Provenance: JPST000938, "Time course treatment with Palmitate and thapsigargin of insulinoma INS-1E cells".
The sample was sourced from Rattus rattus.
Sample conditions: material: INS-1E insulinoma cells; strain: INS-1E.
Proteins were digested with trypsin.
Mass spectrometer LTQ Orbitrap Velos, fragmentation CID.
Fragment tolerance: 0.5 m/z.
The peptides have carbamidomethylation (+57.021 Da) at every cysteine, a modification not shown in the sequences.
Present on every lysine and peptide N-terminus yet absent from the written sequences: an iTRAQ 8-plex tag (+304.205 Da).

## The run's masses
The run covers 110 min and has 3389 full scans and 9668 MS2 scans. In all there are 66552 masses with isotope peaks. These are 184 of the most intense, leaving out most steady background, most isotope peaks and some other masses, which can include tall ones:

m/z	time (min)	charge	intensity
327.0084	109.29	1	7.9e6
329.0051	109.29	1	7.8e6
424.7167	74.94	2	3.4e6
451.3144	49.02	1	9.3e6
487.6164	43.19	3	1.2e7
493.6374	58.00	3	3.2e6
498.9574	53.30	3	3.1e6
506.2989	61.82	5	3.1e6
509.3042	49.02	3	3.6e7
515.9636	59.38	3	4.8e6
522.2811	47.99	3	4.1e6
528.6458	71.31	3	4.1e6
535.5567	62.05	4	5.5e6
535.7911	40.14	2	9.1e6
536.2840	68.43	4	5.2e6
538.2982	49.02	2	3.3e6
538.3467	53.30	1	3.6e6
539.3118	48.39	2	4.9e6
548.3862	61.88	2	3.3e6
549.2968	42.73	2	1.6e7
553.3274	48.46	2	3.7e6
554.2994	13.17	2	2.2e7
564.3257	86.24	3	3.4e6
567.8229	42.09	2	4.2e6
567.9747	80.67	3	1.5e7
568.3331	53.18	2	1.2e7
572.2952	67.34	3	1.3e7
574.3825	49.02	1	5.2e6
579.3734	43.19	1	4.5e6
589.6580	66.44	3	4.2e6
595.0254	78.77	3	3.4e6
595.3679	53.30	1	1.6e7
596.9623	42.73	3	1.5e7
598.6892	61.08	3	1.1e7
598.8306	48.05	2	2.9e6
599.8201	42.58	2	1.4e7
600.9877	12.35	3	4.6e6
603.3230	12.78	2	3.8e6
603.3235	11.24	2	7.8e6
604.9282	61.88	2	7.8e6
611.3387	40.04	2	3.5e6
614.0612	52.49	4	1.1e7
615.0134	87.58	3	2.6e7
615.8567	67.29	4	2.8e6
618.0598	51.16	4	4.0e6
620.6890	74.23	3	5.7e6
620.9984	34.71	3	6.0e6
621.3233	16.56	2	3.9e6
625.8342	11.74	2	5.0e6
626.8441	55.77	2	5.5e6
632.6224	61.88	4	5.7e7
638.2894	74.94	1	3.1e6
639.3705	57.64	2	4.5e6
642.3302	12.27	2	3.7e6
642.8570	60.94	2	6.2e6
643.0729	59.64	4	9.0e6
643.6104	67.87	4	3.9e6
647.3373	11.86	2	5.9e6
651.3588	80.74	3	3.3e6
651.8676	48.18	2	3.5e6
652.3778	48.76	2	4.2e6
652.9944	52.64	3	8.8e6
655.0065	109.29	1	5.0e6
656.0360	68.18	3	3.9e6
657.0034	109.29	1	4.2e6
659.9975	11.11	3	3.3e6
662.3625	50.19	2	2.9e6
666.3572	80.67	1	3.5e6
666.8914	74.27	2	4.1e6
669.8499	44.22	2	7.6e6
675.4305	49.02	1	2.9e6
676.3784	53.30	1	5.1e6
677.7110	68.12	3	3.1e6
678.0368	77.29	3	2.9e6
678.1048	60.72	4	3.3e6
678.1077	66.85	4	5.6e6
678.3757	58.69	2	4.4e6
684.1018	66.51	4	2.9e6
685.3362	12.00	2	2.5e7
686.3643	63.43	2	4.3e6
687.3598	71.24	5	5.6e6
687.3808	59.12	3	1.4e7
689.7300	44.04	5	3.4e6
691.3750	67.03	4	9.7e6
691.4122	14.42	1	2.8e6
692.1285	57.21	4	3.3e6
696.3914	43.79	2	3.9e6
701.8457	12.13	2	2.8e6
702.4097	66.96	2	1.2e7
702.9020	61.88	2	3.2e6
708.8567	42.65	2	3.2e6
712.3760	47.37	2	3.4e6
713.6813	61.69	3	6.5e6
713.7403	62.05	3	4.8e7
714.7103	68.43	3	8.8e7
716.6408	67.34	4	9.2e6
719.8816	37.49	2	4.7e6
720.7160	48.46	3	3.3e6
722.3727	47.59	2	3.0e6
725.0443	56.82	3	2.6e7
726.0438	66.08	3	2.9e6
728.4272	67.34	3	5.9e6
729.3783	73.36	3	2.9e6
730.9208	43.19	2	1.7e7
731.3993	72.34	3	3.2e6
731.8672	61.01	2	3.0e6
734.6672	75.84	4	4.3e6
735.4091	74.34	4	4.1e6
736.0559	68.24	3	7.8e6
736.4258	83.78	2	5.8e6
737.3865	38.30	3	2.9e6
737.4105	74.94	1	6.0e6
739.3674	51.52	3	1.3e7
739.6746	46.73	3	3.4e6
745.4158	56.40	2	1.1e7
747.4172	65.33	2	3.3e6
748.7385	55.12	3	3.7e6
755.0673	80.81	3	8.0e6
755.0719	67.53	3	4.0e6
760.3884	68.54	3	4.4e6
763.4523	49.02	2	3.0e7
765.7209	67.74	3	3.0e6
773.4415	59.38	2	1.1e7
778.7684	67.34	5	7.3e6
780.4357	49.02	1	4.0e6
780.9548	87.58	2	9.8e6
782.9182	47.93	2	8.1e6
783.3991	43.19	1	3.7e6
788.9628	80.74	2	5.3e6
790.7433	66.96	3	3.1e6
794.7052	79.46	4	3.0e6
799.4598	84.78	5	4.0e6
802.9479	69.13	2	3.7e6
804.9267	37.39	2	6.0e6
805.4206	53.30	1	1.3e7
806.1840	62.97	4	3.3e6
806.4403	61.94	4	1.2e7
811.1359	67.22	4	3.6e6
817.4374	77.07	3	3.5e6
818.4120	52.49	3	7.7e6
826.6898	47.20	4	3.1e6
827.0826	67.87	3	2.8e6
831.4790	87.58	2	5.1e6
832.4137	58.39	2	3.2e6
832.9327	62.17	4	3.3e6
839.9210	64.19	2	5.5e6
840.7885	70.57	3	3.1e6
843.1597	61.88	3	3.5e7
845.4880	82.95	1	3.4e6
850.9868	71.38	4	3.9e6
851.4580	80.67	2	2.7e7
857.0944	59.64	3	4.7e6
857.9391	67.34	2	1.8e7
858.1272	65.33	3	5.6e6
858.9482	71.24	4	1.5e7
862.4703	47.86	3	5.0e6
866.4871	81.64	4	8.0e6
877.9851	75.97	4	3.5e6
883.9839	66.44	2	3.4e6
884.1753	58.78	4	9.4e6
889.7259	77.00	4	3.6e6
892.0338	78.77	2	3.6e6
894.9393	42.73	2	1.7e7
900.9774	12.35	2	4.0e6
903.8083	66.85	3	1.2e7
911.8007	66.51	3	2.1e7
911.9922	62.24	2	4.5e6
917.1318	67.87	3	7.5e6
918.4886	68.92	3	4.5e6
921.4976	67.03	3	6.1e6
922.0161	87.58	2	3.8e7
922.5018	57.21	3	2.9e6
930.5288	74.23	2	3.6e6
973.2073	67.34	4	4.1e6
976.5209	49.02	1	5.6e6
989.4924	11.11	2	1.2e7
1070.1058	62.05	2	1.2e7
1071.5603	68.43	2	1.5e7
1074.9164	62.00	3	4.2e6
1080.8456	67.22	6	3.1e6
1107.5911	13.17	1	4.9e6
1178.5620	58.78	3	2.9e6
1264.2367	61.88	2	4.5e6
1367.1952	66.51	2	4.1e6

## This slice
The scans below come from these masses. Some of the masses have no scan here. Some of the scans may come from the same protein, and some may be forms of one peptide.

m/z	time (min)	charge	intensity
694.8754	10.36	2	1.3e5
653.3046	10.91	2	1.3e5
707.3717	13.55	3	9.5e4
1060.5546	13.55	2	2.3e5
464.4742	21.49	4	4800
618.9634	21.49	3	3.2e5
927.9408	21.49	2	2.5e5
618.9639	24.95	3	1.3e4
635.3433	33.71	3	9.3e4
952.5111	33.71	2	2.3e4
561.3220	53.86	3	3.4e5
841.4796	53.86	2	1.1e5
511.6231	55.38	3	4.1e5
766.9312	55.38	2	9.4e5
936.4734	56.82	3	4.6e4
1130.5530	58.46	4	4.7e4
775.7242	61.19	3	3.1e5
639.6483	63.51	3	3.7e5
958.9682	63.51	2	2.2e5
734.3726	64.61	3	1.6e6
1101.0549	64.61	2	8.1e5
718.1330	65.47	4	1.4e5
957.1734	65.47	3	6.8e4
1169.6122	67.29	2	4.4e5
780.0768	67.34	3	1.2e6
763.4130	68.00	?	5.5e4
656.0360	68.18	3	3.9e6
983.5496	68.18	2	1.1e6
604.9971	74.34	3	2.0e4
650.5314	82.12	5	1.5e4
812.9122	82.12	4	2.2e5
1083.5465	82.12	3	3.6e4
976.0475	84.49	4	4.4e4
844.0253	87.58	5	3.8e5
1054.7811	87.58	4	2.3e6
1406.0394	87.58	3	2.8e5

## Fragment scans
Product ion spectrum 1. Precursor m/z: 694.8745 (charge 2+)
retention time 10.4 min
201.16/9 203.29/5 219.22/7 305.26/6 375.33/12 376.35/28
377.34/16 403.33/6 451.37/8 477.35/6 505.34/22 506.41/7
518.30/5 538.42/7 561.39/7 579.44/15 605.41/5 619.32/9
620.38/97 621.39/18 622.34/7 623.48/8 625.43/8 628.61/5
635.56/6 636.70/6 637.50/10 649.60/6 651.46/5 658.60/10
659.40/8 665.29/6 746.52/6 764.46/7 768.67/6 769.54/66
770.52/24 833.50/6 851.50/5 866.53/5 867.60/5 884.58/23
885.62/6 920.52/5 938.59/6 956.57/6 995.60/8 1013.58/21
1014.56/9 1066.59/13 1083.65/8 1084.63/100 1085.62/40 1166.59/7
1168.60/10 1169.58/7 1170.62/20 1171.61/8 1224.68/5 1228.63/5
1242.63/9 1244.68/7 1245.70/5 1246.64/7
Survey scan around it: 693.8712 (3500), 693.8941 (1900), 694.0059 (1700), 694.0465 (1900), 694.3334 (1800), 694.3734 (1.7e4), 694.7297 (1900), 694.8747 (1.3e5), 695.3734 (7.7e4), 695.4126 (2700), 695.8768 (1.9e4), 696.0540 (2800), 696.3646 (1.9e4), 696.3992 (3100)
Fragment annotation: y1 451.37, y2 538.42, y3 625.43, y5 769.54, y6 884.58, y7 1013.58, b1 376.35, b2 505.34, b3 620.38, b5 764.46, b6 851.50, b7 938.59, y6-H2O 866.53, y7-H2O 995.60, b5-H2O 746.52, b6-H2O 833.50, b7-H2O 920.52, a2 477.35, b2 iso1 506.41, b3 iso1 621.39, y5 iso1 770.52, y6 iso1 885.62, y7 iso1 1014.56
First choice: AEDGSSSK (99%)
Protein: Ribosome-binding protein 1 (Rrbp1, F1M853, Rattus norvegicus)

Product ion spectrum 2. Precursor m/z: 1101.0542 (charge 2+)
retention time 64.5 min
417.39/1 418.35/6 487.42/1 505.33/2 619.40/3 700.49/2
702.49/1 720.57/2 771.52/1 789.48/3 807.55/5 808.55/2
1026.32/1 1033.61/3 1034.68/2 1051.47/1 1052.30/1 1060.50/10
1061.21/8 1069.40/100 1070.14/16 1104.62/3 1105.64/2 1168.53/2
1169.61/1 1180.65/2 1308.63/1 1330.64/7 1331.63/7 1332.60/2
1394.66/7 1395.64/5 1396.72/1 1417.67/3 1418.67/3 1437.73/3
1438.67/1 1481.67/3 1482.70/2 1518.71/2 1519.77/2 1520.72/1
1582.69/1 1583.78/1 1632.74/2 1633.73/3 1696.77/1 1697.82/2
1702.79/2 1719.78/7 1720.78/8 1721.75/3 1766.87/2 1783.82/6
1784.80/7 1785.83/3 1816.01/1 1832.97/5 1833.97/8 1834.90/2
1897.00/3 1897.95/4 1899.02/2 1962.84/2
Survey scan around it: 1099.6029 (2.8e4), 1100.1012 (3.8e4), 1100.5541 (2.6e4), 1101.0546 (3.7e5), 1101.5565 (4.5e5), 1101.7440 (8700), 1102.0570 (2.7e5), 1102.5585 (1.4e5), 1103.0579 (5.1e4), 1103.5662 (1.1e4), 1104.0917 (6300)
Fragment annotation: y9 1168.53, y11 1394.66, y12 1481.67, y15 1783.82, b1 418.35, b2 505.33, b3 619.40, b4 720.57, b5 807.55, b7 1033.61, b8 1180.65, b10 1437.73, b14 1897.95, b5-H2O 789.48, b5 iso1 808.55, b7 iso1 1034.68, y9 iso1 1169.61, y11 iso1 1395.64, b10 iso1 1438.67, y12 iso1 1482.70, b14 iso1 1899.02
First choice: LSNTSPEFQEM[Oxidation]SLLER (99%)
Protein: Phosphatidylinositol-3-phosphatase SAC1 (Sacm1l, Q9ES21, Rattus norvegicus)

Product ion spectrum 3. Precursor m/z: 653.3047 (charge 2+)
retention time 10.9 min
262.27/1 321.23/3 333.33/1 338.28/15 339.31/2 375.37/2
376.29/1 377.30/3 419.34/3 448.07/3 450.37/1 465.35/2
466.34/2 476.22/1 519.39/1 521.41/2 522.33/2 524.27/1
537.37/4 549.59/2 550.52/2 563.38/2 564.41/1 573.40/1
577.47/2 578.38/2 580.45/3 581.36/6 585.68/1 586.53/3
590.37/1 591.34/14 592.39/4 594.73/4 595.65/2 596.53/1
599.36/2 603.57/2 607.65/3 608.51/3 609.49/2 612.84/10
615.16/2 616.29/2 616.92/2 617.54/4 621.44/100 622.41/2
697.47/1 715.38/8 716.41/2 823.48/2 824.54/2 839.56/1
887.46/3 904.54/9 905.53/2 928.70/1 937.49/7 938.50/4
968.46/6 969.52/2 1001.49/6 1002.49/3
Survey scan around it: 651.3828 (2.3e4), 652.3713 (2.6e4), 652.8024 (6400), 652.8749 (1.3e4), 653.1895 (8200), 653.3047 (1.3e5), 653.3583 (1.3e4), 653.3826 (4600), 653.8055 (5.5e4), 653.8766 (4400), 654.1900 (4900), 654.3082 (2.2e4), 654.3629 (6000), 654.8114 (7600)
Fragment annotation: y2 338.28, y5 715.38, y7 887.46, b1 419.34, b3 591.34, b6 968.46, y2-NH3 321.23, a3 563.38, b3 iso1 592.39, y5 iso1 716.41, b6 iso1 969.52
First choice: NGDTM[Oxidation]EYR (95%)
Protein: Talin 1 (Tln1, A0A8I6ABG6, Rattus norvegicus)

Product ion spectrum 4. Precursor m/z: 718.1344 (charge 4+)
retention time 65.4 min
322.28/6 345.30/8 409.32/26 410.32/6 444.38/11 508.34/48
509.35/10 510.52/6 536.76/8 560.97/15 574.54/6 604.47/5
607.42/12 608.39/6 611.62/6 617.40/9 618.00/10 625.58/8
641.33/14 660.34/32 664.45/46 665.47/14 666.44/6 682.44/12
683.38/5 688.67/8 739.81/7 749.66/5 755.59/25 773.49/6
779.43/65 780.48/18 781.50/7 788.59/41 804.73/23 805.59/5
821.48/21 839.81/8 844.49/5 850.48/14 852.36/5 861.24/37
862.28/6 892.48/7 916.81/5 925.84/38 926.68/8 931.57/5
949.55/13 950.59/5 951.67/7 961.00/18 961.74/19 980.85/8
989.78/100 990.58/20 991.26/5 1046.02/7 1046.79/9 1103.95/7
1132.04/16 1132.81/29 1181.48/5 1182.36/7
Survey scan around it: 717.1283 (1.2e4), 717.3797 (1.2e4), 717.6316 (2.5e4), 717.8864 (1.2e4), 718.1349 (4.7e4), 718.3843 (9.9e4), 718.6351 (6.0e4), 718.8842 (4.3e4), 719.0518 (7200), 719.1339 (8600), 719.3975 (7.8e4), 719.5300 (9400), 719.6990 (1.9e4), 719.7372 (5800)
Fragment annotation: y2 322.28, y3 409.32, y4 508.34, y5 607.42, y6 664.45, y7 779.43, y8 892.48, y9 949.55, b6++ 560.97, b7++ 625.58, b8++ 682.44, b10++ 804.73, b11++ 861.24, b12++ 925.84, b13++ 961.00, b14++ 989.78, y9-H2O 931.57, b14-H2O++ 980.85, b17++ or y18-H2O++ 1132.04, y3 iso1 410.32, y4 iso1 509.35, y5 iso1 608.39, y6 iso1 665.47, y7 iso1 780.48, y9 iso1 950.59
First choice: GVGAVKENDEIEAGIDGVVSM[Oxidation]R (99%)
Protein: Oxaloacetate tautomerase FAHD1, mitochondrial (Fahd1, Q6AYQ8, Rattus norvegicus)

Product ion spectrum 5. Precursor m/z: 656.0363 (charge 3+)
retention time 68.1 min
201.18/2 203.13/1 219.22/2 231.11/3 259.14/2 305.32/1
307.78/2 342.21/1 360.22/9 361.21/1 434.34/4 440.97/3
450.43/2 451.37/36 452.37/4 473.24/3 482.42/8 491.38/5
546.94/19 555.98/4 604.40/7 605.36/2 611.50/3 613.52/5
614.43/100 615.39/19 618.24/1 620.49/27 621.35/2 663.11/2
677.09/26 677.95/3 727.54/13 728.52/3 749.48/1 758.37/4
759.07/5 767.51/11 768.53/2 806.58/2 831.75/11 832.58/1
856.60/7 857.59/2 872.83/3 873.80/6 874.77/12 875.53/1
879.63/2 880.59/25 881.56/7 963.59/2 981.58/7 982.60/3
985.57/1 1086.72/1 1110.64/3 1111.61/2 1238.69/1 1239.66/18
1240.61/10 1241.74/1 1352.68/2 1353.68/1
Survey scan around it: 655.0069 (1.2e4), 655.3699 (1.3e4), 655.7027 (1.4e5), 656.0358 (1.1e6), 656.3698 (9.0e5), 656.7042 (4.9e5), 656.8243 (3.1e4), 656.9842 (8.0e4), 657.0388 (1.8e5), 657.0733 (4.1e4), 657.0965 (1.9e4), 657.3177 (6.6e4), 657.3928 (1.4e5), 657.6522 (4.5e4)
Fragment annotation: y1 451.37, y2 614.43, y3 727.54, y4 856.60, y5 985.57, y6 1086.72, b1 434.34, b3 604.40, b4 767.51, b5 880.59, b5++ 440.97, b6 981.58, b7 1110.64, b7++ 555.98, b8 1239.66, b8++ 620.49, b9 1352.68, b9++ 677.09, b2-H2O 473.24, b6-H2O 963.59, b6-H2O++ 482.42, b7-H2O++ 546.94, b8-H2O++ 611.50, y1 iso1 452.37, b3 iso1 605.36, y2 iso1 615.39, y3 iso1 728.52, b4 iso1 768.53, y4 iso1 857.59, b5 iso1 881.56, b6 iso1 982.60, b7 iso1 1111.61, b8 iso1 1240.61, b9 iso1 1353.68
First choice: EGLYITEEIYK (99%)
Protein: Arginase-1 (Arg1, P07824, Rattus norvegicus)

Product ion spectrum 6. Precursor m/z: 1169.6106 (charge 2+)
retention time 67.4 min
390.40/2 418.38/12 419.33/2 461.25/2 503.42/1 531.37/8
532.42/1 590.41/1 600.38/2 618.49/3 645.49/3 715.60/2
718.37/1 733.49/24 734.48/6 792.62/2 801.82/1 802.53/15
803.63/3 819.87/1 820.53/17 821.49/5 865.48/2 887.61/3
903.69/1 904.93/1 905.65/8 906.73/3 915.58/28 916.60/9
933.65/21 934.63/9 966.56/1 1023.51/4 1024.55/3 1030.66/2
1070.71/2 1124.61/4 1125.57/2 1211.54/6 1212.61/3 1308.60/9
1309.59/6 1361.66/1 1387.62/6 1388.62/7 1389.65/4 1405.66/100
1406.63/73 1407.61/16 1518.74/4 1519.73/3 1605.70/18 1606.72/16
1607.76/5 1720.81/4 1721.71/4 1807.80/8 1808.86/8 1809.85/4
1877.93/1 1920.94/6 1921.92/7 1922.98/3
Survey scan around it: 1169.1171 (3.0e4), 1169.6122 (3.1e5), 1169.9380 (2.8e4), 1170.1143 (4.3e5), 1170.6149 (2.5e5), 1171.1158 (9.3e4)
Fragment annotation: y4 461.25, y6 718.37, y7 865.48, y8 966.56, y9 1023.51, y10 1124.61, y11 1211.54, y12 1308.60, y13 1405.66, y14 1518.74, y15 1605.70, y16 1720.81, y17 1807.80, y18 1920.94, b1 418.38, b2 531.37, b3 618.49, b4 733.49, b5 820.53, b6 933.65, b7 1030.66, b15 1877.93, y13-H2O 1387.62, y13-NH3 1388.62, b3-H2O 600.38, b5-H2O 802.53, b6-H2O 915.58, a2 503.42, a5 792.62, a6 905.65, b1 iso1 419.33, b2 iso1 532.42, b4 iso1 734.48, b5-H2O iso1 803.63, b5 iso1 821.49, b6-H2O iso1 916.60, b6 iso1 934.63, y9 iso1 1024.55, y10 iso1 1125.57, y11 iso1 1212.61, y12 iso1 1309.59, y13-NH3 iso1 1389.65, y13 iso1 1406.63, y14 iso1 1519.73, y15 iso1 1606.72, y16 iso1 1721.71, y17 iso1 1808.86, y18 iso1 1921.92
First choice: LLSDSLPPSTGTFQEAQSR (99%)
Protein: Talin 1 (Tln1, A0A8I6ABG6, Rattus norvegicus)

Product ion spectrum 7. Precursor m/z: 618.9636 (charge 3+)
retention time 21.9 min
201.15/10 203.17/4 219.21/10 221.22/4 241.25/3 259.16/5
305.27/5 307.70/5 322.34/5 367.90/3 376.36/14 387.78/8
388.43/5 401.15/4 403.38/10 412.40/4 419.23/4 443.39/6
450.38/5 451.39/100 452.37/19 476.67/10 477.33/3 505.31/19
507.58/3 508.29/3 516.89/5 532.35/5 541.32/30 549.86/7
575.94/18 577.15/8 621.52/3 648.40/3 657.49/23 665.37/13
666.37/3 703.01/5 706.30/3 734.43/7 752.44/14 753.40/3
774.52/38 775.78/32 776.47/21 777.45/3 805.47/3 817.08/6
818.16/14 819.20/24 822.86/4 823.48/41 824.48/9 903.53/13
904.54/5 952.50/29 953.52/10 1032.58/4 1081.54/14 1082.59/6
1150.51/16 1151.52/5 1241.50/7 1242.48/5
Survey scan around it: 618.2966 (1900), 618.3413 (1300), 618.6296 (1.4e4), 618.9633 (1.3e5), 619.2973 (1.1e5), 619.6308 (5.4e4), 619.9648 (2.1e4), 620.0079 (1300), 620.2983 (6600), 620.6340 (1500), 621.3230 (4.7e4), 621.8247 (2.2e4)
Fragment annotation: y1 451.39, y3 774.52, y3++ 387.78, y4 903.53, y5 1032.58, y5++ 516.89, b1 376.36, b2 505.31, b3 665.37, b4 752.44, b5 823.48, b5++ 412.40, b6 952.50, b6++ 476.67, b7 1081.54, b7++ 541.32, b8 1241.50, b8++ 621.52, b9++ 703.01, b4-H2O 734.43, b5-H2O 805.47, b5-H2O++ 403.38, b7-H2O++ 532.35, y1 iso1 452.37, b3 iso1 666.37, b4 iso1 753.40, b5 iso1 824.48, y4 iso1 904.54, b6 iso1 953.52, b7 iso1 1082.59, b8 iso1 1242.48
First choice: AECSAEECYK (99%)
Protein: NADP-dependent malic enzyme (Me1, P13697, Rattus norvegicus)

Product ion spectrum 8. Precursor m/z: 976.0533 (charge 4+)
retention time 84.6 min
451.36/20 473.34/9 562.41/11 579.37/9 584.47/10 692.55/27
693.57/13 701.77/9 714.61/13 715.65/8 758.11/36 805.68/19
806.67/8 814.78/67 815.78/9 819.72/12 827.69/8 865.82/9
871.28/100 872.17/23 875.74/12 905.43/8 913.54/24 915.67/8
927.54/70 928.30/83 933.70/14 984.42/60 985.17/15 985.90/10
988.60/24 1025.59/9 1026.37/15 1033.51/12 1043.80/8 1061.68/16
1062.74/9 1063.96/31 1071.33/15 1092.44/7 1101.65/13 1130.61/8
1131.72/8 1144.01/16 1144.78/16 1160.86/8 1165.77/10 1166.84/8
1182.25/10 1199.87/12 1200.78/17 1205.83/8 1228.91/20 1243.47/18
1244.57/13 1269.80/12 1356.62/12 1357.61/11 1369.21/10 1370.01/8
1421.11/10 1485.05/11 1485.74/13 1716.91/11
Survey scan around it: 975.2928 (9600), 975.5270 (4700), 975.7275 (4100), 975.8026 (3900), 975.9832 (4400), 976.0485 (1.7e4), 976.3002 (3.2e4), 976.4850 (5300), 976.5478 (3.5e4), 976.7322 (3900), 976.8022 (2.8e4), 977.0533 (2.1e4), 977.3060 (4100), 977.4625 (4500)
Fragment annotation: y1 451.36, y2 579.37, y3 692.55, y4 805.68, y5 933.70, y6 1061.68, y7 1160.86, b8++ 758.11, b9++ 814.78, b10++ 871.28, b11++ 927.54, b12++ 984.42, b20++ 1421.11, b21++ 1485.05, y2-NH3 562.41, y5-H2O 915.67, y6-H2O 1043.80, y3 iso1 693.57, y4 iso1 806.67, y6 iso1 1062.74
First choice: YKEDGEALLILLPSEEQGM[Oxidation]VQQLLQK (90%)
Protein: ATP-dependent RNA helicase (Ddx10, D3ZBY5, Rattus norvegicus)

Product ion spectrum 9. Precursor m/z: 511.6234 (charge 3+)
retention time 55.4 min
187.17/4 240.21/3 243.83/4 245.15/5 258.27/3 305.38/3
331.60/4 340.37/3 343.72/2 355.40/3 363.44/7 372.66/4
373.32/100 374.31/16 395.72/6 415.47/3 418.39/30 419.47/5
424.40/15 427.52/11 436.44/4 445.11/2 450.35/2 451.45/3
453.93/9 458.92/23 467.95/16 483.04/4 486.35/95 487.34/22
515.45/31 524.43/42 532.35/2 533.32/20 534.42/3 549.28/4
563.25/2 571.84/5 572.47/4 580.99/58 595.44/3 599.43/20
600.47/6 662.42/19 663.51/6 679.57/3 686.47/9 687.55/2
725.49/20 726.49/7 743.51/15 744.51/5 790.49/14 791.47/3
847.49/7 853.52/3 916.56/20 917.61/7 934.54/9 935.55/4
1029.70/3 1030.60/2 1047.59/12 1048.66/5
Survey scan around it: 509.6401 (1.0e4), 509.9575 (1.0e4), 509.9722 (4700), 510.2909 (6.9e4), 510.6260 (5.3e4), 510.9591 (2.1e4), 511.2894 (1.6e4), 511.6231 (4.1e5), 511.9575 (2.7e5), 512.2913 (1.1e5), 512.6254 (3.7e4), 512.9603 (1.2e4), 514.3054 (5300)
Fragment annotation: y3 373.32, y3++ 187.17, y4 486.35, y5 599.43, y6 686.47, y6++ 343.72, y7 743.51, y8++ 436.44, b1 418.39, b2 533.32, b3 662.42, b4 790.49, b5 847.49, b5++ 424.40, b6 934.54, b6++ 467.95, b7 1047.59, b7++ 524.43, b8++ 580.99, y7-H2O 725.49, y8-H2O 853.52, y8-H2O++ 427.52, b6-H2O 916.56, b6-H2O++ 458.92, b7-H2O++ or b2-H2O 515.45, y3 iso1 374.31, b1 iso1 419.47, y4 iso1 487.34, b2 iso1 534.42, y5 iso1 600.47, b3 iso1 663.51, y6 iso1 687.55, y7 iso1 744.51, b4 iso1 791.47, b6-H2O iso1 917.61, b6 iso1 935.55, b7 iso1 1048.66
First choice: LDEQGSIIPTR (99%)
Protein: Anaphase-promoting complex subunit 4 (Anapc4, A0ABK0LM14, Rattus norvegicus)

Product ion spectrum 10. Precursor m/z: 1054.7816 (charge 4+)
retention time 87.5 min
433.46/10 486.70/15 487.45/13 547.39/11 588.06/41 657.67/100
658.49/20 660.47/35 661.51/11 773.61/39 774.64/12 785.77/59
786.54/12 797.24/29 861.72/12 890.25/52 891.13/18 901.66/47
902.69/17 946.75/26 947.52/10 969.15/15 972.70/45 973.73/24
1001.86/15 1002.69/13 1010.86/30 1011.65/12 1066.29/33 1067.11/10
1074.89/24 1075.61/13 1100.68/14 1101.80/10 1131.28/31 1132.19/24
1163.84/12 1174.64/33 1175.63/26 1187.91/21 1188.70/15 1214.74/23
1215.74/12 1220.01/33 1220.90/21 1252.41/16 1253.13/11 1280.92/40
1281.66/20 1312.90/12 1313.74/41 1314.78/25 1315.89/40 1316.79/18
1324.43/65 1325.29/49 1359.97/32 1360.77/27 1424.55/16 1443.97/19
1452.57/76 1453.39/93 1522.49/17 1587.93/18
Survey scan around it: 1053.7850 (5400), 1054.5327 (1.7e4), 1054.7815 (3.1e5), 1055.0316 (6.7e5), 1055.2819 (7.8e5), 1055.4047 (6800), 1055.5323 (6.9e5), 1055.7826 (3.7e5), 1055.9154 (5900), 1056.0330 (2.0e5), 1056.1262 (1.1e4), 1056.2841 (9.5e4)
Fragment annotation: y9 1174.64, y9++ 588.06, y14++ 861.72, y15++ 890.25, y16++ 946.75, y18++ 1074.89, y19++ 1131.28, y20++ 1187.91, y21++ 1252.41, y22++ 1280.92, y23++ 1324.43, y24++ 1359.97, y26++ 1452.57, y27+++ 1001.86, b1 433.46, b2 547.39, b3 660.47, b4 773.61, b5 901.66, b6 972.70, b8 1100.68, b9 1214.74, b10 1313.74, b21++ 1220.01, b23++ 1312.90, b3 iso1 661.51, b4 iso1 774.64, b5 iso1 902.69, b6 iso1 973.73, b8 iso1 1101.80, y9 iso1 1175.63, b9 iso1 1215.74, b10 iso1 1314.78
First choice: QNLLQAAGNVGQASGELLQQIGESDTDPHFQM[Oxidation]FVPR (99%)
Protein: Talin 1 (Tln1, A0A8I6ABG6, Rattus norvegicus)

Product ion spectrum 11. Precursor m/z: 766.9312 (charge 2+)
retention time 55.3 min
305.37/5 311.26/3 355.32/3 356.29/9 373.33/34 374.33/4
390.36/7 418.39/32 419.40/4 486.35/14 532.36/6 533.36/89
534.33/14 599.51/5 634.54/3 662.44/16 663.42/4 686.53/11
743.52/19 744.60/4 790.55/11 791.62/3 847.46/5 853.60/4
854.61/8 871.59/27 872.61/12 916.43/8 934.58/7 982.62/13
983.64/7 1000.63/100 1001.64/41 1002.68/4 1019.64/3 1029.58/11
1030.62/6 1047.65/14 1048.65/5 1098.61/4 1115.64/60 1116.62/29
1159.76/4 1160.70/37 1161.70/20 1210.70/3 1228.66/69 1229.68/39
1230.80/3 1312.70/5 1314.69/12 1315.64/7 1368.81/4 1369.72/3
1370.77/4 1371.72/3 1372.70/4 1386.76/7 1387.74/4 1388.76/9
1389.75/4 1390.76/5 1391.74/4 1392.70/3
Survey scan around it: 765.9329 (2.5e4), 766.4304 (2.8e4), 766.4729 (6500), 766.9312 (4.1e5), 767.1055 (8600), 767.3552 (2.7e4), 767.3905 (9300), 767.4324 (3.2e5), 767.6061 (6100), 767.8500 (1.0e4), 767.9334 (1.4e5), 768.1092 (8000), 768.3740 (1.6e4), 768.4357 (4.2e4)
The same neutral mass as scan 9, at another charge and at about the same time. Recurring here: that scan's b5, b6, b7, y3, y4, y5, y6 and y7.
Fragment annotation: y3 373.33, y4 486.35, y5 599.51, y6 686.53, y7 743.52, y8 871.59, y9 1000.63, y10 1115.64, b1 418.39, b2 533.36, b3 662.44, b4 790.55, b5 847.46, b6 934.58, b7 1047.65, b8 1160.70, y3-H2O 355.32, y3-NH3 356.29, y8-H2O 853.60, y8-NH3 854.61, y9-H2O 982.62, y10-NH3 1098.61, b6-H2O 916.43, b7-H2O 1029.58, a1 390.36, a3 634.54, a7 1019.64, y3 iso1 374.33, b1 iso1 419.40, b2 iso1 534.33, b3 iso1 663.42, y7 iso1 744.60, b4 iso1 791.62, y8 iso1 872.61, y9 iso1 1001.64, b7 iso1 1048.65, y10 iso1 1116.62, b8 iso1 1161.70
First choice: LDEQGSIIPTR (99%)
Protein: Anaphase-promoting complex subunit 4 (Anapc4, A0ABK0LM14, Rattus norvegicus)

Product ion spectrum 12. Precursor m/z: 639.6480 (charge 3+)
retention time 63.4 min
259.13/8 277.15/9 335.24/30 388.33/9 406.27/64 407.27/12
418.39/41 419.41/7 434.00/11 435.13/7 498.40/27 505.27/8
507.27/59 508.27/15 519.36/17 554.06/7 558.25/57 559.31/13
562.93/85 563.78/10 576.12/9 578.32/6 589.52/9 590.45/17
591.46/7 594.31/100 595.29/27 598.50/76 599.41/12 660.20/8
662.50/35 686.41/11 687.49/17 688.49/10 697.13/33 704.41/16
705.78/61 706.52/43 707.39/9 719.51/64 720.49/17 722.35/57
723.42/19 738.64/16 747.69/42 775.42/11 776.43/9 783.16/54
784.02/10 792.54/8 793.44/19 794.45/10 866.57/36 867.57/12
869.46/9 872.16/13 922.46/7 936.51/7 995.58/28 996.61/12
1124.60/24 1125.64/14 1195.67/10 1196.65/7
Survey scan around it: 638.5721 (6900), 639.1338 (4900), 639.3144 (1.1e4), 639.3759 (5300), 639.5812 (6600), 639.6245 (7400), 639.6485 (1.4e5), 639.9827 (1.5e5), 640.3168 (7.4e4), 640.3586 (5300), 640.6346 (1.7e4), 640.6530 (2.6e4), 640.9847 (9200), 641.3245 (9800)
Fragment annotation: y2 335.24, y3 406.27, y4 507.27, y5 594.31, y6 722.35, y7 793.44, y8 922.46, b1 418.39, b2 519.36, b3 590.45, b4 719.51, b5 866.57, b5++ 434.00, b6 995.58, b7 1124.60, b7++ 562.93, b8 1195.67, b8++ 598.50, b9++ 662.50, b10++ 705.78, b13++ 872.16, y6-H2O 704.41, y7-H2O 775.42, b7-H2O++ 554.06, b8-H2O++ 589.52, b10-H2O++ 697.13, b11-H2O++ 747.69, b12-H2O++ 783.16, y7-H2O++ or y3-H2O 388.33, y3 iso1 407.27, b1 iso1 419.41, y4 iso1 508.27, b3 iso1 591.46, y5 iso1 595.29, b4 iso1 720.49, y6 iso1 723.42, y7 iso1 794.45, b5 iso1 867.57, b6 iso1 996.61, b7 iso1 1125.64, b8 iso1 1196.65
First choice: LTAEFEEAQSTACR (99%)
Protein: Ribosome-binding protein 1 (Rrbp1, F1M853, Rattus norvegicus)

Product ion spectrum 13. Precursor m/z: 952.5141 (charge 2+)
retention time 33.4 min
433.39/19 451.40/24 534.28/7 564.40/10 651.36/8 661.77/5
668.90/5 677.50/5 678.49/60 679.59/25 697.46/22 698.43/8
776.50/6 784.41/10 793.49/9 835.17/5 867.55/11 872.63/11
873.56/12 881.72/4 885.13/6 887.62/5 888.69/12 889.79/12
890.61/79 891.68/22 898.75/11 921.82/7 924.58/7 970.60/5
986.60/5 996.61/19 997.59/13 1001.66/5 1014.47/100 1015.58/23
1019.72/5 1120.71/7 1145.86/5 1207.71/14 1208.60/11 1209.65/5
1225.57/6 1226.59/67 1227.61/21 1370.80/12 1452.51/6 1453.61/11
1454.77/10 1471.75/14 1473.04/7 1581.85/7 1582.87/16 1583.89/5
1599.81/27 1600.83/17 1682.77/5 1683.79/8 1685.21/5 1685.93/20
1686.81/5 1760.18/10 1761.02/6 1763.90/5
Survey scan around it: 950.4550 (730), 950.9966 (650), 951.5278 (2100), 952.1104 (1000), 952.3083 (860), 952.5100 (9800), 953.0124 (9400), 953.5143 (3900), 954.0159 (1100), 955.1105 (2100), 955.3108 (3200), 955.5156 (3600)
Fragment annotation: y1 451.40, y2 564.40, y3 678.49, y4 793.49, y5 890.61, y6 1019.72, y7 1120.71, y8 1207.71, y9 1370.80, y10 1471.75, b2 534.28, b3 697.46, b4 784.41, b6 1014.47, b8 1226.59, y4-NH3 776.50, y5-NH3 873.56, y6-H2O 1001.66, b5-H2O 867.55, b6-H2O 996.61, a6 986.60, b1 or y1-H2O 433.39, y3 iso1 679.59, b3 iso1 698.43, y5 iso1 891.68, b6 iso1 1015.58, b8 iso1 1227.61
First choice: QTYSTEPN[Deamidated]NLK (95%)
Protein: Large ribosomal subunit protein eL28 (AABR07016623.1, D3ZEI0, Rattus norvegicus)

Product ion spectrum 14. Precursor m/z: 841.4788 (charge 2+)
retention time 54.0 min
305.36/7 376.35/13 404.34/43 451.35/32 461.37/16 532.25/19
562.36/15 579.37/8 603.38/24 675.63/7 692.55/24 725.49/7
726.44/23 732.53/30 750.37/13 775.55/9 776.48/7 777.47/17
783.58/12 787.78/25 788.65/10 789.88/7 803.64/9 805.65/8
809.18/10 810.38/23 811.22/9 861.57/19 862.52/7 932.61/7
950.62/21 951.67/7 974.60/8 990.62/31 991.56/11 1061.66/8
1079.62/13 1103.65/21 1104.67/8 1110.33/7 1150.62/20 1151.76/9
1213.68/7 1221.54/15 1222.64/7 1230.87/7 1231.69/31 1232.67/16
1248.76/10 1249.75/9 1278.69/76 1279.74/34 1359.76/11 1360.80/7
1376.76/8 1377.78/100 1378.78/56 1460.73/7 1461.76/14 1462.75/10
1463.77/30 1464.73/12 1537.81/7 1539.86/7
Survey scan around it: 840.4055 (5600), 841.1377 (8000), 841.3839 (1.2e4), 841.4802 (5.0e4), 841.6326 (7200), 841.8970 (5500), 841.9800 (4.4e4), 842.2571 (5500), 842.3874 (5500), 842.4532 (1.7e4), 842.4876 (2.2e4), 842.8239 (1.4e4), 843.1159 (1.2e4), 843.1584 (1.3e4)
Fragment annotation: y1 451.35, y2 579.37, y3 692.55, y5 950.62, y6 1079.62, y7 1150.62, y9 1278.69, b1 404.34, b2 461.37, b3 532.25, b4 603.38, b5 732.53, b6 861.57, b7 990.62, b8 1103.65, b9 1231.69, y2-NH3 562.36, y3-NH3 675.63, y4-H2O 803.64, y5-H2O 932.61, y6-H2O 1061.66, b9-H2O 1213.68, a1 376.35, b6 iso1 862.52, y5 iso1 951.67, b7 iso1 991.56, b8 iso1 1104.67, y7 iso1 1151.76, b9 iso1 1232.67, y9 iso1 1279.74
First choice: VGAAEEELQK (99%)
Protein: Ribosome-binding protein 1 (Rrbp1, F1M853, Rattus norvegicus)

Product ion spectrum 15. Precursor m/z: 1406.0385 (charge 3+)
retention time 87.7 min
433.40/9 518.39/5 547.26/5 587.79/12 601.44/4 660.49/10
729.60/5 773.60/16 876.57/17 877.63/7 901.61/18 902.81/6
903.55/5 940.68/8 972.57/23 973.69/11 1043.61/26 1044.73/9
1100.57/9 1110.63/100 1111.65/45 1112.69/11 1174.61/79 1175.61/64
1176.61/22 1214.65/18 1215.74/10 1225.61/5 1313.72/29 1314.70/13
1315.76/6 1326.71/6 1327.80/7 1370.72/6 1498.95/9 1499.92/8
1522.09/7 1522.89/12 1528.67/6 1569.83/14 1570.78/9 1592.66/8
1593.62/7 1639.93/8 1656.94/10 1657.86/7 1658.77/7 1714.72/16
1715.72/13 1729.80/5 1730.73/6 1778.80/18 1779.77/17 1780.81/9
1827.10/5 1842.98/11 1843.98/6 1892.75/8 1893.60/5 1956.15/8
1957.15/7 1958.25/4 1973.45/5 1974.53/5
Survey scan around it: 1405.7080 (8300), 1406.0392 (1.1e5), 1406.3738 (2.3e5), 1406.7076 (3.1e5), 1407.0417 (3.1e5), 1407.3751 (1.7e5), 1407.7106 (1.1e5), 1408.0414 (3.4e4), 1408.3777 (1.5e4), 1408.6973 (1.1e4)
The same neutral mass as scan 10, in a different charge state and at about the same time. Shared peaks include scan 10's b4, b5, b6, b8, b9, b10, y9 and y9++.
Fragment annotation: y4 518.39, y7 940.68, y9 1174.61, y9++ 587.79, y13 1592.66, y15 1778.80, y35++ 1892.75, b1 433.40, b2 547.26, b3 660.49, b4 773.60, b5 901.61, b6 972.57, b7 1043.61, b8 1100.57, b9 1214.65, b10 1313.72, b11 1370.72, b12 1498.95, b13 1569.83, b14 1656.94, b16 1842.98, b17 1956.15, b27++ 1522.09, b34++ 1973.45, b14-NH3 1639.93, b6 iso1 973.69, b7 iso1 1044.73, y9 iso1 1175.61, b9 iso1 1215.74, b10 iso1 1314.70, b12 iso1 1499.92, b13 iso1 1570.78, y13 iso1 1593.62, b14 iso1 1657.86, y15 iso1 1779.77, b16 iso1 1843.98, b17 iso1 1957.15
First choice: QNLLQAAGNVGQASGELLQQIGESDTDPHFQM[Oxidation]FVPR (99%)
Protein: Talin 1 (Tln1, A0A8I6ABG6, Rattus norvegicus)

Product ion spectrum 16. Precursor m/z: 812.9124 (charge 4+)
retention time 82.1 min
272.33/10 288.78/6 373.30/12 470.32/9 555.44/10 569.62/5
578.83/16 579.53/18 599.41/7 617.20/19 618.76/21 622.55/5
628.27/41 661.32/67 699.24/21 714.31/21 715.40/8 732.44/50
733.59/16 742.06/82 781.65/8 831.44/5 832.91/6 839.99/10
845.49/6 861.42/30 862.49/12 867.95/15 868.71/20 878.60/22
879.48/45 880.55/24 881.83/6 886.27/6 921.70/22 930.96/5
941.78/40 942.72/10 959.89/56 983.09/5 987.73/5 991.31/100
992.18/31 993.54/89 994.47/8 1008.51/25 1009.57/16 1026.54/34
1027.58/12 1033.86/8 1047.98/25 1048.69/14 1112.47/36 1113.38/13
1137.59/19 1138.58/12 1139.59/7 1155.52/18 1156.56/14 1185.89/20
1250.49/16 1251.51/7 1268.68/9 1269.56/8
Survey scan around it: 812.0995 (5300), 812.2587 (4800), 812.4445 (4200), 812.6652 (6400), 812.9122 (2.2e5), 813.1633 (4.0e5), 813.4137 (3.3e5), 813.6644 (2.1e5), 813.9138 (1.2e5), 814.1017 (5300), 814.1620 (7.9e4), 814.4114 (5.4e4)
Fragment annotation: y2 272.33, y3 373.30, y5 617.20, y6 732.44, y7 879.48, y8 1026.54, y9 1155.52, y10 1268.68, y15++ 921.70, b2++ 288.78, b12++ 867.95, b13++ 941.78, b13+++ 628.27, b14++ 991.31, b14+++ 661.32, b15++ 1047.98, b16++ 1112.47, b16+++ 742.06, b17++ 1185.89, b18+++ 839.99, b21+++ 959.89, b22+++ 993.54, y4-H2O 470.32, y5-H2O 599.41, y6-H2O 714.31, y8-H2O 1008.51, y9-H2O 1137.59, y6-H2O iso1 715.40, y6 iso1 733.59, y7 iso1 880.55, y8-H2O iso1 1009.57, y8 iso1 1027.58, y9-H2O iso1 1138.58, y9 iso1 1156.56, y10 iso1 1269.56
First choice: RDPQELLHNQQAFVIEFFDEDTPR (99%)
Protein: Centrosomal protein 170B (Cep170b, D4A1G8, Rattus norvegicus)

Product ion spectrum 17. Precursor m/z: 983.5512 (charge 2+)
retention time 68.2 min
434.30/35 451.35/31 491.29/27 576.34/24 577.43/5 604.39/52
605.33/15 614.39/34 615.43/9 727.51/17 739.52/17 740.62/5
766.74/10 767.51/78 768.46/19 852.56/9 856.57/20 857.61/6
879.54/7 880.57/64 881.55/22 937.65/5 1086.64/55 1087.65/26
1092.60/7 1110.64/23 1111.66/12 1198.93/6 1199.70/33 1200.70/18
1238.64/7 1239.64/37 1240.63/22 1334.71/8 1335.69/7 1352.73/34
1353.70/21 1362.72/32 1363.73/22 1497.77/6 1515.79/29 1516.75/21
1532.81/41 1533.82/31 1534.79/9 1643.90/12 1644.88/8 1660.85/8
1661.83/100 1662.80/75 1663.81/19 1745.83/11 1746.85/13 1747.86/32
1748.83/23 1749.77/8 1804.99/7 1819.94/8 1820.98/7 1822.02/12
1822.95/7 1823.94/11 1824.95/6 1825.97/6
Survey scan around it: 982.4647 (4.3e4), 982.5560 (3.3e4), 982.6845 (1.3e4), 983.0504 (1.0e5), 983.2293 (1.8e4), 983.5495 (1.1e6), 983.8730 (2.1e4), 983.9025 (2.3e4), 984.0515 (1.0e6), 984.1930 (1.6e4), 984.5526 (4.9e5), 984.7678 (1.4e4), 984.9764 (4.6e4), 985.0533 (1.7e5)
Same neutral mass as scan 5, at another charge and at about the same time. Recurring here: scan 5's b7, b8, b9, y1, y2, y3, y4 and y6.
Fragment annotation: y1 451.35, y2 614.39, y3 727.51, y4 856.57, y6 1086.64, y7 1199.70, y8 1362.72, y10 1532.81, b1 434.30, b2 491.29, b3 604.39, b4 767.51, b5 880.57, b7 1110.64, b8 1239.64, b9 1352.73, b10 1515.79, b7-H2O 1092.60, b9-H2O 1334.71, b10-H2O 1497.77, a3 576.34, a4 739.52, a5 852.56, b3 iso1 605.33, y2 iso1 615.43, b4 iso1 768.46, y4 iso1 857.61, b5 iso1 881.55, y6 iso1 1087.65, b7 iso1 1111.66, y7 iso1 1200.70, b8 iso1 1240.63, b9-H2O iso1 1335.69, b9 iso1 1353.70, y8 iso1 1363.73, b10 iso1 1516.75, y10 iso1 1533.82
First choice: EGLYITEEIYK (99%)
Protein: Arginase-1 (Arg1, P07824, Rattus norvegicus)

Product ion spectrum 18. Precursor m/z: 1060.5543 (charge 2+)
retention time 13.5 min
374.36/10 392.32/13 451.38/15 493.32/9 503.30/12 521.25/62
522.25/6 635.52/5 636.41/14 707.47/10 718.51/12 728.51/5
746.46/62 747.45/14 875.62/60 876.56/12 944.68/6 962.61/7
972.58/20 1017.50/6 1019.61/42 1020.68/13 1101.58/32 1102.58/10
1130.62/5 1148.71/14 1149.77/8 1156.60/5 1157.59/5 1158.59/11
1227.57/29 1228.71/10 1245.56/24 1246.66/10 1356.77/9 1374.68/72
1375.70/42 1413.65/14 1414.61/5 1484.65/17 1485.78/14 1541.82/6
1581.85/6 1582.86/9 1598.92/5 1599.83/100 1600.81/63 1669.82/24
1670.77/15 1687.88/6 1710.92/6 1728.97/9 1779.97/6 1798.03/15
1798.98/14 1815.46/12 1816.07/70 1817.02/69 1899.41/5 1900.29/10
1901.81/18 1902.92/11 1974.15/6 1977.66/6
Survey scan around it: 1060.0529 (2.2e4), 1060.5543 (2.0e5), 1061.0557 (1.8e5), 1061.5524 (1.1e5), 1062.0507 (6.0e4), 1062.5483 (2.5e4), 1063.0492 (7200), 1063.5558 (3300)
Fragment annotation: y1 451.38, y3 636.41, y4 707.47, y6 875.62, y7 962.61, y8 1019.61, y9 1148.71, y11 1374.68, y13 1599.83, y14 1728.97, b1 392.32, b2 521.25, b4 746.46, b6 972.58, b7 1101.58, b8 1158.59, b9 1245.56, b11 1413.65, b12 1484.65, b13 1541.82, b14 1669.82, y11-H2O 1356.77, y13-H2O 1581.85, y13-NH3 1582.86, y14-H2O 1710.92, b2-H2O 503.30, b4-H2O 728.51, b9-H2O 1227.57, a2 493.32, a4 718.51, b2 iso1 522.25, b4 iso1 747.45, y6 iso1 876.56, y8 iso1 1020.68, b7 iso1 1102.58, y9 iso1 1149.77, b9-H2O iso1 1228.71, b9 iso1 1246.66, y11 iso1 1375.70, b11 iso1 1414.61, y13 iso1 1600.81, b14 iso1 1670.77
First choice: SEPQPEEGSPAAGQK (99%)
Protein: DNA (cytosine-5)-methyltransferase 3A (Dnmt3a, Q1LZ53, Rattus norvegicus)

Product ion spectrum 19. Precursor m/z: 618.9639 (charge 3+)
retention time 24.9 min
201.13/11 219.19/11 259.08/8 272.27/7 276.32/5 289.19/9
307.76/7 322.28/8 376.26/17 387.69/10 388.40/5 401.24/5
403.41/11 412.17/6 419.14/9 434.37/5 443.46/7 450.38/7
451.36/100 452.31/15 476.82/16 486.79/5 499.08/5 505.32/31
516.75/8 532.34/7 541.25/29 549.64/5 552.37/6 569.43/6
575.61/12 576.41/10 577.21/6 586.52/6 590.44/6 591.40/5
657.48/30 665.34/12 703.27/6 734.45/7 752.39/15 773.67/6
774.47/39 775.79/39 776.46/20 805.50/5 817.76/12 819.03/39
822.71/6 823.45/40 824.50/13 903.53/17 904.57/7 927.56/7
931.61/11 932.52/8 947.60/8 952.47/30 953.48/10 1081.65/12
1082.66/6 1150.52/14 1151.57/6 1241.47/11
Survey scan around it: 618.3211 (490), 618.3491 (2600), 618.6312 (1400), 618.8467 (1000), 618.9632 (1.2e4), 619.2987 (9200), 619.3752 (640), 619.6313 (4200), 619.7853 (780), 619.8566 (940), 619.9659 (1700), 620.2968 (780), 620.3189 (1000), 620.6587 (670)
Same precursor as scan 7, but 3 min later. The peaks in common include that scan's b7, b7++, b8, y1, y3, y3++, y4 and y5++.
Fragment annotation: y1 451.36, y2++ 307.76, y3 774.47, y3++ 387.69, y4 903.53, y5++ 516.75, y6++ 552.37, b1 376.26, b2 505.32, b3 665.34, b4 752.39, b5 823.45, b5++ 412.17, b6 952.47, b6++ 476.82, b7 1081.65, b7++ 541.25, b8 1241.47, y1-NH3 434.37, b4-H2O 734.45, b5-H2O 805.50, b5-H2O++ 403.41, b7-H2O++ 532.34, y1 iso1 452.31, b5 iso1 824.50, y4 iso1 904.57, b6 iso1 953.48, b7 iso1 1082.66
First choice: AECSAEECYK (99%)
Protein: NADP-dependent malic enzyme (Me1, P13697, Rattus norvegicus)

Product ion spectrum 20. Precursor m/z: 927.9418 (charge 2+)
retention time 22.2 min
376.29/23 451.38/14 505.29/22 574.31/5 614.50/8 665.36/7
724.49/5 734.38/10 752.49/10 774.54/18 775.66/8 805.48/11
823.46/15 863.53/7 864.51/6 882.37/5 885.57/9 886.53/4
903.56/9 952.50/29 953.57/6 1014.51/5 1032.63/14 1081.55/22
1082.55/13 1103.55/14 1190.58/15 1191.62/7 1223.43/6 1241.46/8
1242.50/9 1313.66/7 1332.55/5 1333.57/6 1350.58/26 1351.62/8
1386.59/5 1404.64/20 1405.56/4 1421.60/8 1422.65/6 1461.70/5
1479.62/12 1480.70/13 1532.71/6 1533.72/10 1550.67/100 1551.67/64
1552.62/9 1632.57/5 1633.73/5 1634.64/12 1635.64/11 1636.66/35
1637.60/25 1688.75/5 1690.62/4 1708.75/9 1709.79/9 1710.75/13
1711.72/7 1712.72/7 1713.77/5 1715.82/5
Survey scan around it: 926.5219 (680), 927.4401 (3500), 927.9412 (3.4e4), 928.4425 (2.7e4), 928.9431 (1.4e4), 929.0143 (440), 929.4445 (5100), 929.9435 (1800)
Same neutral mass as scan 7, in a different charge state and at about the same time. Shared peaks include that scan's b5, b6, b7, b8, y1, y3, y4 and y5.
Fragment annotation: y1 451.38, y2 614.50, y3 774.54, y4 903.56, y5 1032.63, y6 1103.55, y7 1190.58, y8 1350.58, y9 1479.62, b1 376.29, b2 505.29, b3 665.36, b4 752.49, b5 823.46, b6 952.50, b7 1081.55, b8 1241.46, b9 1404.64, y4-H2O 885.57, y5-H2O 1014.51, y8-H2O 1332.55, y8-NH3 1333.57, y9-H2O 1461.70, b4-H2O 734.38, b5-H2O 805.48, b8-H2O 1223.43, b9-H2O 1386.59, a4 724.49, y3 iso1 775.66, b6 iso1 953.57, b7 iso1 1082.55, y7 iso1 1191.62, y8 iso1 1351.62, b9 iso1 1405.56, y9 iso1 1480.70
First choice: AECSAEECYK (99%)
Protein: NADP-dependent malic enzyme (Me1, P13697, Rattus norvegicus)

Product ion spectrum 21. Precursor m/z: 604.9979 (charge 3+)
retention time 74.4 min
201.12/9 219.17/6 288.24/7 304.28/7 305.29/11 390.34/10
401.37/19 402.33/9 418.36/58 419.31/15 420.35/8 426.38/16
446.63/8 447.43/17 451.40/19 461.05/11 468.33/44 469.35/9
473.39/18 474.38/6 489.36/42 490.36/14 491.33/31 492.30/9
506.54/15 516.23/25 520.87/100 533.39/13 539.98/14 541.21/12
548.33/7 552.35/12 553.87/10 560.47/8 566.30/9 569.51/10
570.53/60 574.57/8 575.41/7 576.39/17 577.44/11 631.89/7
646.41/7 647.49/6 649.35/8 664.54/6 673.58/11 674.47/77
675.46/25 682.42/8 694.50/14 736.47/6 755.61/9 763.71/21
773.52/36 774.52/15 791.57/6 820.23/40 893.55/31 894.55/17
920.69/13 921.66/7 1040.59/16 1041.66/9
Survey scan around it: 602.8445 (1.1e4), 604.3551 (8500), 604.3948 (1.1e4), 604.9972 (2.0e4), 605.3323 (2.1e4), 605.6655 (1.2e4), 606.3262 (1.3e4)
Fragment annotation: y2 288.24, y3 401.37, y6 674.47, y7 773.52, y8 920.69, y8++ 461.05, y10++ 560.47, y12++ 673.58, b1 468.33, b3 694.50, b5 893.55, b6 1040.59, b6++ 520.87, b7++ 570.53, b9++ 649.35, b11++ 763.71, b12++ 820.23, y12-H2O++ 664.54, b2-NH3 548.33, b1 iso1 469.35, y6 iso1 675.46, y7 iso1 774.52, b5 iso1 894.55, y8 iso1 921.66, b6 iso1 1041.66
First choice: YPEAQFVASDILR (99%)
Protein: DnaJ homolog subfamily C member 7 (Dnajc7, A0A0G2K435, Rattus norvegicus)

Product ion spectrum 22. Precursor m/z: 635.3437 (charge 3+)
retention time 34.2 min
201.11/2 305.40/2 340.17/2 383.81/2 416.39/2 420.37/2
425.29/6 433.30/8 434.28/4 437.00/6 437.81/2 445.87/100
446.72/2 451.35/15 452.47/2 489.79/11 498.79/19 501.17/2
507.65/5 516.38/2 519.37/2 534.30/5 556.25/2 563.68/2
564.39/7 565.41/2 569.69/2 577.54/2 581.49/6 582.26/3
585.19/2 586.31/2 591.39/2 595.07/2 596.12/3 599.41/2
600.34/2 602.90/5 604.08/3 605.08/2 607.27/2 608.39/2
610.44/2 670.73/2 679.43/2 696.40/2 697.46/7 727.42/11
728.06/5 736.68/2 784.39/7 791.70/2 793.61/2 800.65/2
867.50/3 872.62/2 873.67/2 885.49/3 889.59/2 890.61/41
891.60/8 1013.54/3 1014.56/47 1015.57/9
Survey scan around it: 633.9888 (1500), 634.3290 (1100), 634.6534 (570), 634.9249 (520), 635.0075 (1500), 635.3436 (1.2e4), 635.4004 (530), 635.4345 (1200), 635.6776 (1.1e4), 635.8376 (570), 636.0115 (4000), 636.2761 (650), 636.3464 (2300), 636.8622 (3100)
The same neutral mass as scan 13, in a different charge state. A modification may sit on another residue here, which would move the fragments between the two sites. Shared peaks include scan 13's b2, b3, b4, b6, y1, y2 and y5.
Fragment annotation: y1 451.35, y2 564.39, y5 890.61, y5++ 445.87, y10++ 736.68, b1 433.30, b2 534.30, b3 697.46, b4 784.39, b5 885.49, b6 1014.56, b5-H2O 867.50, b6-H2O++ 498.79, b10++ or y10-H2O++ 727.42, y1 iso1 452.47, y2 iso1 565.41, y5 iso1 891.60, b6 iso1 1015.57
First choice: QTYSTEPNN[Deamidated]LK (85%) / QTYSTEPN[Deamidated]NLK (10%)
Same sequence; the site is what is uncertain.
Protein: Large ribosomal subunit protein eL28 (AABR07016623.1, D3ZEI0, Rattus norvegicus)

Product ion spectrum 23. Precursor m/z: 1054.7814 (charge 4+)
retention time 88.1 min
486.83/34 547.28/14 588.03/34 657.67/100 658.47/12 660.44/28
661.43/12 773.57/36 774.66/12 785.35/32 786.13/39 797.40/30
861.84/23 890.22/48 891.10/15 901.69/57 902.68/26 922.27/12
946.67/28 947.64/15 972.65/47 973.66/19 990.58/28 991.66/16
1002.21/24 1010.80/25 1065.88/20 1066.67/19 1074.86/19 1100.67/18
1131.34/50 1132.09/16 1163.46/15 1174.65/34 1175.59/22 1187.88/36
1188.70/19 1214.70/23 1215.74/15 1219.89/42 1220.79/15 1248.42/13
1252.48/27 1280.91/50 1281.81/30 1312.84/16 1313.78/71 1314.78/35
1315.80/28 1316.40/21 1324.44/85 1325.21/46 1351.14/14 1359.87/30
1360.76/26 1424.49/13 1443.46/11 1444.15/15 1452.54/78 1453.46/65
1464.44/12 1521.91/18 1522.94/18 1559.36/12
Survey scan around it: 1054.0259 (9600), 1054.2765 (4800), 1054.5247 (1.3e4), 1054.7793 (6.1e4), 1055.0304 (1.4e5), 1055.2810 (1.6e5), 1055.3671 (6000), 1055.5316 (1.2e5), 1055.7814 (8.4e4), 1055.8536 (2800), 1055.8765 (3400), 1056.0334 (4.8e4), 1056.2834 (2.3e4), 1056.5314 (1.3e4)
The same precursor as scan 10. The peaks in common include that scan's y18++, y19++, y20++, y21++, y22++, y23++, y24++ and y26++.
Fragment annotation: y9 1174.65, y9++ 588.03, y15++ 890.22, y16++ 946.67, y17++ 1010.80, y18++ 1074.86, y19++ 1131.34, y20++ 1187.88, y21++ 1252.48, y22++ 1280.91, y23++ 1324.44, y24++ 1359.87, y26++ 1452.54, b2 547.28, b3 660.44, b4 773.57, b5 901.69, b6 972.65, b8 1100.67, b9 1214.70, b10 1313.78, b20++ 1163.46, b21++ 1219.89, b22++ 1248.42, b23++ 1312.84, b26++ 1464.44, b27++ 1521.91, b3 iso1 661.43, b4 iso1 774.66, b5 iso1 902.68, b6 iso1 973.66, y9 iso1 1175.59, b9 iso1 1215.74, b10 iso1 1314.78
First choice: QNLLQAAGNVGQASGELLQQIGESDTDPHFQM[Oxidation]FVPR (98%)
Protein: Talin 1 (Tln1, A0A8I6ABG6, Rattus norvegicus)

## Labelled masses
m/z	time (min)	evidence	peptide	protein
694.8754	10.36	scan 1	AEDGSSSK	Rrbp1
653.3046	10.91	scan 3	NGDTM[Oxidation]EYR	Tln1
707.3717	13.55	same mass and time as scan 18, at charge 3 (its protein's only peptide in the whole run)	SEPQPEEGSPAAGQK	Dnmt3a (rests on one peptide)
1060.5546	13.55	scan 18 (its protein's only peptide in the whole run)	SEPQPEEGSPAAGQK	Dnmt3a (rests on one peptide)
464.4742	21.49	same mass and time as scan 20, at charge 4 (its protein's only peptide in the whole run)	AECSAEECYK	Me1 (rests on one peptide)
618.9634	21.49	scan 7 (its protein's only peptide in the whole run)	AECSAEECYK	Me1 (rests on one peptide)
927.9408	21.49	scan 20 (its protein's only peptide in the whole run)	AECSAEECYK	Me1 (rests on one peptide)
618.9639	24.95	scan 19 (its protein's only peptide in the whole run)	AECSAEECYK	Me1 (rests on one peptide)
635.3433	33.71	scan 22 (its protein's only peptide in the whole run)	QTYSTEPNN[Deamidated]LK (site uncertain)	Large ribosomal subunit protein eL28 (D3ZEI0) (rests on one peptide)
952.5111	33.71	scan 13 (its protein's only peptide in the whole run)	QTYSTEPN[Deamidated]NLK	Large ribosomal subunit protein eL28 (D3ZEI0) (rests on one peptide)
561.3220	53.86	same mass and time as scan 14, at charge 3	VGAAEEELQK	Rrbp1
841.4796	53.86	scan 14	VGAAEEELQK	Rrbp1
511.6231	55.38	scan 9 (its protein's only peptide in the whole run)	LDEQGSIIPTR	Anapc4 (rests on one peptide)
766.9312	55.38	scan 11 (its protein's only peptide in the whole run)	LDEQGSIIPTR	Anapc4 (rests on one peptide)
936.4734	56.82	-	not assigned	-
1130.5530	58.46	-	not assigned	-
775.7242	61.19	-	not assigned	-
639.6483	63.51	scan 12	LTAEFEEAQSTACR	Rrbp1
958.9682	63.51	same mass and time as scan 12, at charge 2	LTAEFEEAQSTACR	Rrbp1
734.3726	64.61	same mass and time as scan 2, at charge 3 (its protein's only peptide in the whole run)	LSNTSPEFQEM[Oxidation]SLLER	Sacm1l (rests on one peptide)
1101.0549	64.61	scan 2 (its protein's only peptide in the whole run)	LSNTSPEFQEM[Oxidation]SLLER	Sacm1l (rests on one peptide)
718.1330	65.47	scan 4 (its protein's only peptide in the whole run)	GVGAVKENDEIEAGIDGVVSM[Oxidation]R	Fahd1 (rests on one peptide)
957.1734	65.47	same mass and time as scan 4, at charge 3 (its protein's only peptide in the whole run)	GVGAVKENDEIEAGIDGVVSM[Oxidation]R	Fahd1 (rests on one peptide)
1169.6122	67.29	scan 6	LLSDSLPPSTGTFQEAQSR	Tln1
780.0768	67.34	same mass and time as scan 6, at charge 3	LLSDSLPPSTGTFQEAQSR	Tln1
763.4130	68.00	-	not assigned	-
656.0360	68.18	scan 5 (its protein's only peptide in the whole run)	EGLYITEEIYK	Arg1 (rests on one peptide)
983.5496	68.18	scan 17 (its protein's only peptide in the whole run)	EGLYITEEIYK	Arg1 (rests on one peptide)
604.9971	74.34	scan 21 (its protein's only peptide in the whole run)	YPEAQFVASDILR	Dnajc7 (rests on one peptide)
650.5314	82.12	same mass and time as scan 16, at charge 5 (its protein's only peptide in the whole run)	RDPQELLHNQQAFVIEFFDEDTPR	Cep170b (rests on one peptide)
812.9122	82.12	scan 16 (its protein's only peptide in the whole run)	RDPQELLHNQQAFVIEFFDEDTPR	Cep170b (rests on one peptide)
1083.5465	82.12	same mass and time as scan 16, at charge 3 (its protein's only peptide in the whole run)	RDPQELLHNQQAFVIEFFDEDTPR	Cep170b (rests on one peptide)
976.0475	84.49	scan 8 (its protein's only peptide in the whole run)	YKEDGEALLILLPSEEQGM[Oxidation]VQQLLQK	Ddx10 (rests on one peptide)
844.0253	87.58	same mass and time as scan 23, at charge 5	QNLLQAAGNVGQASGELLQQIGESDTDPHFQM[Oxidation]FVPR	Tln1
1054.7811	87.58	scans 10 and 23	QNLLQAAGNVGQASGELLQQIGESDTDPHFQM[Oxidation]FVPR	Tln1
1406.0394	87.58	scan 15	QNLLQAAGNVGQASGELLQQIGESDTDPHFQM[Oxidation]FVPR	Tln1

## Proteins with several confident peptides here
- Scans 1, 12 and 14: 3 peptides of Ribosome-binding protein 1 (Rrbp1, F1M853, Rattus norvegicus). These scans cover residues 1207-1216, 1354-1367 and 1441-1448 of its 1453 residues.
- Scans 3, 6, 10, 15 and 23: 3 peptides of Talin 1 (Tln1, A0A8I6ABG6, Rattus norvegicus). These scans cover residues 75-82, 635-670 and 1240-1258 of its 2558 residues.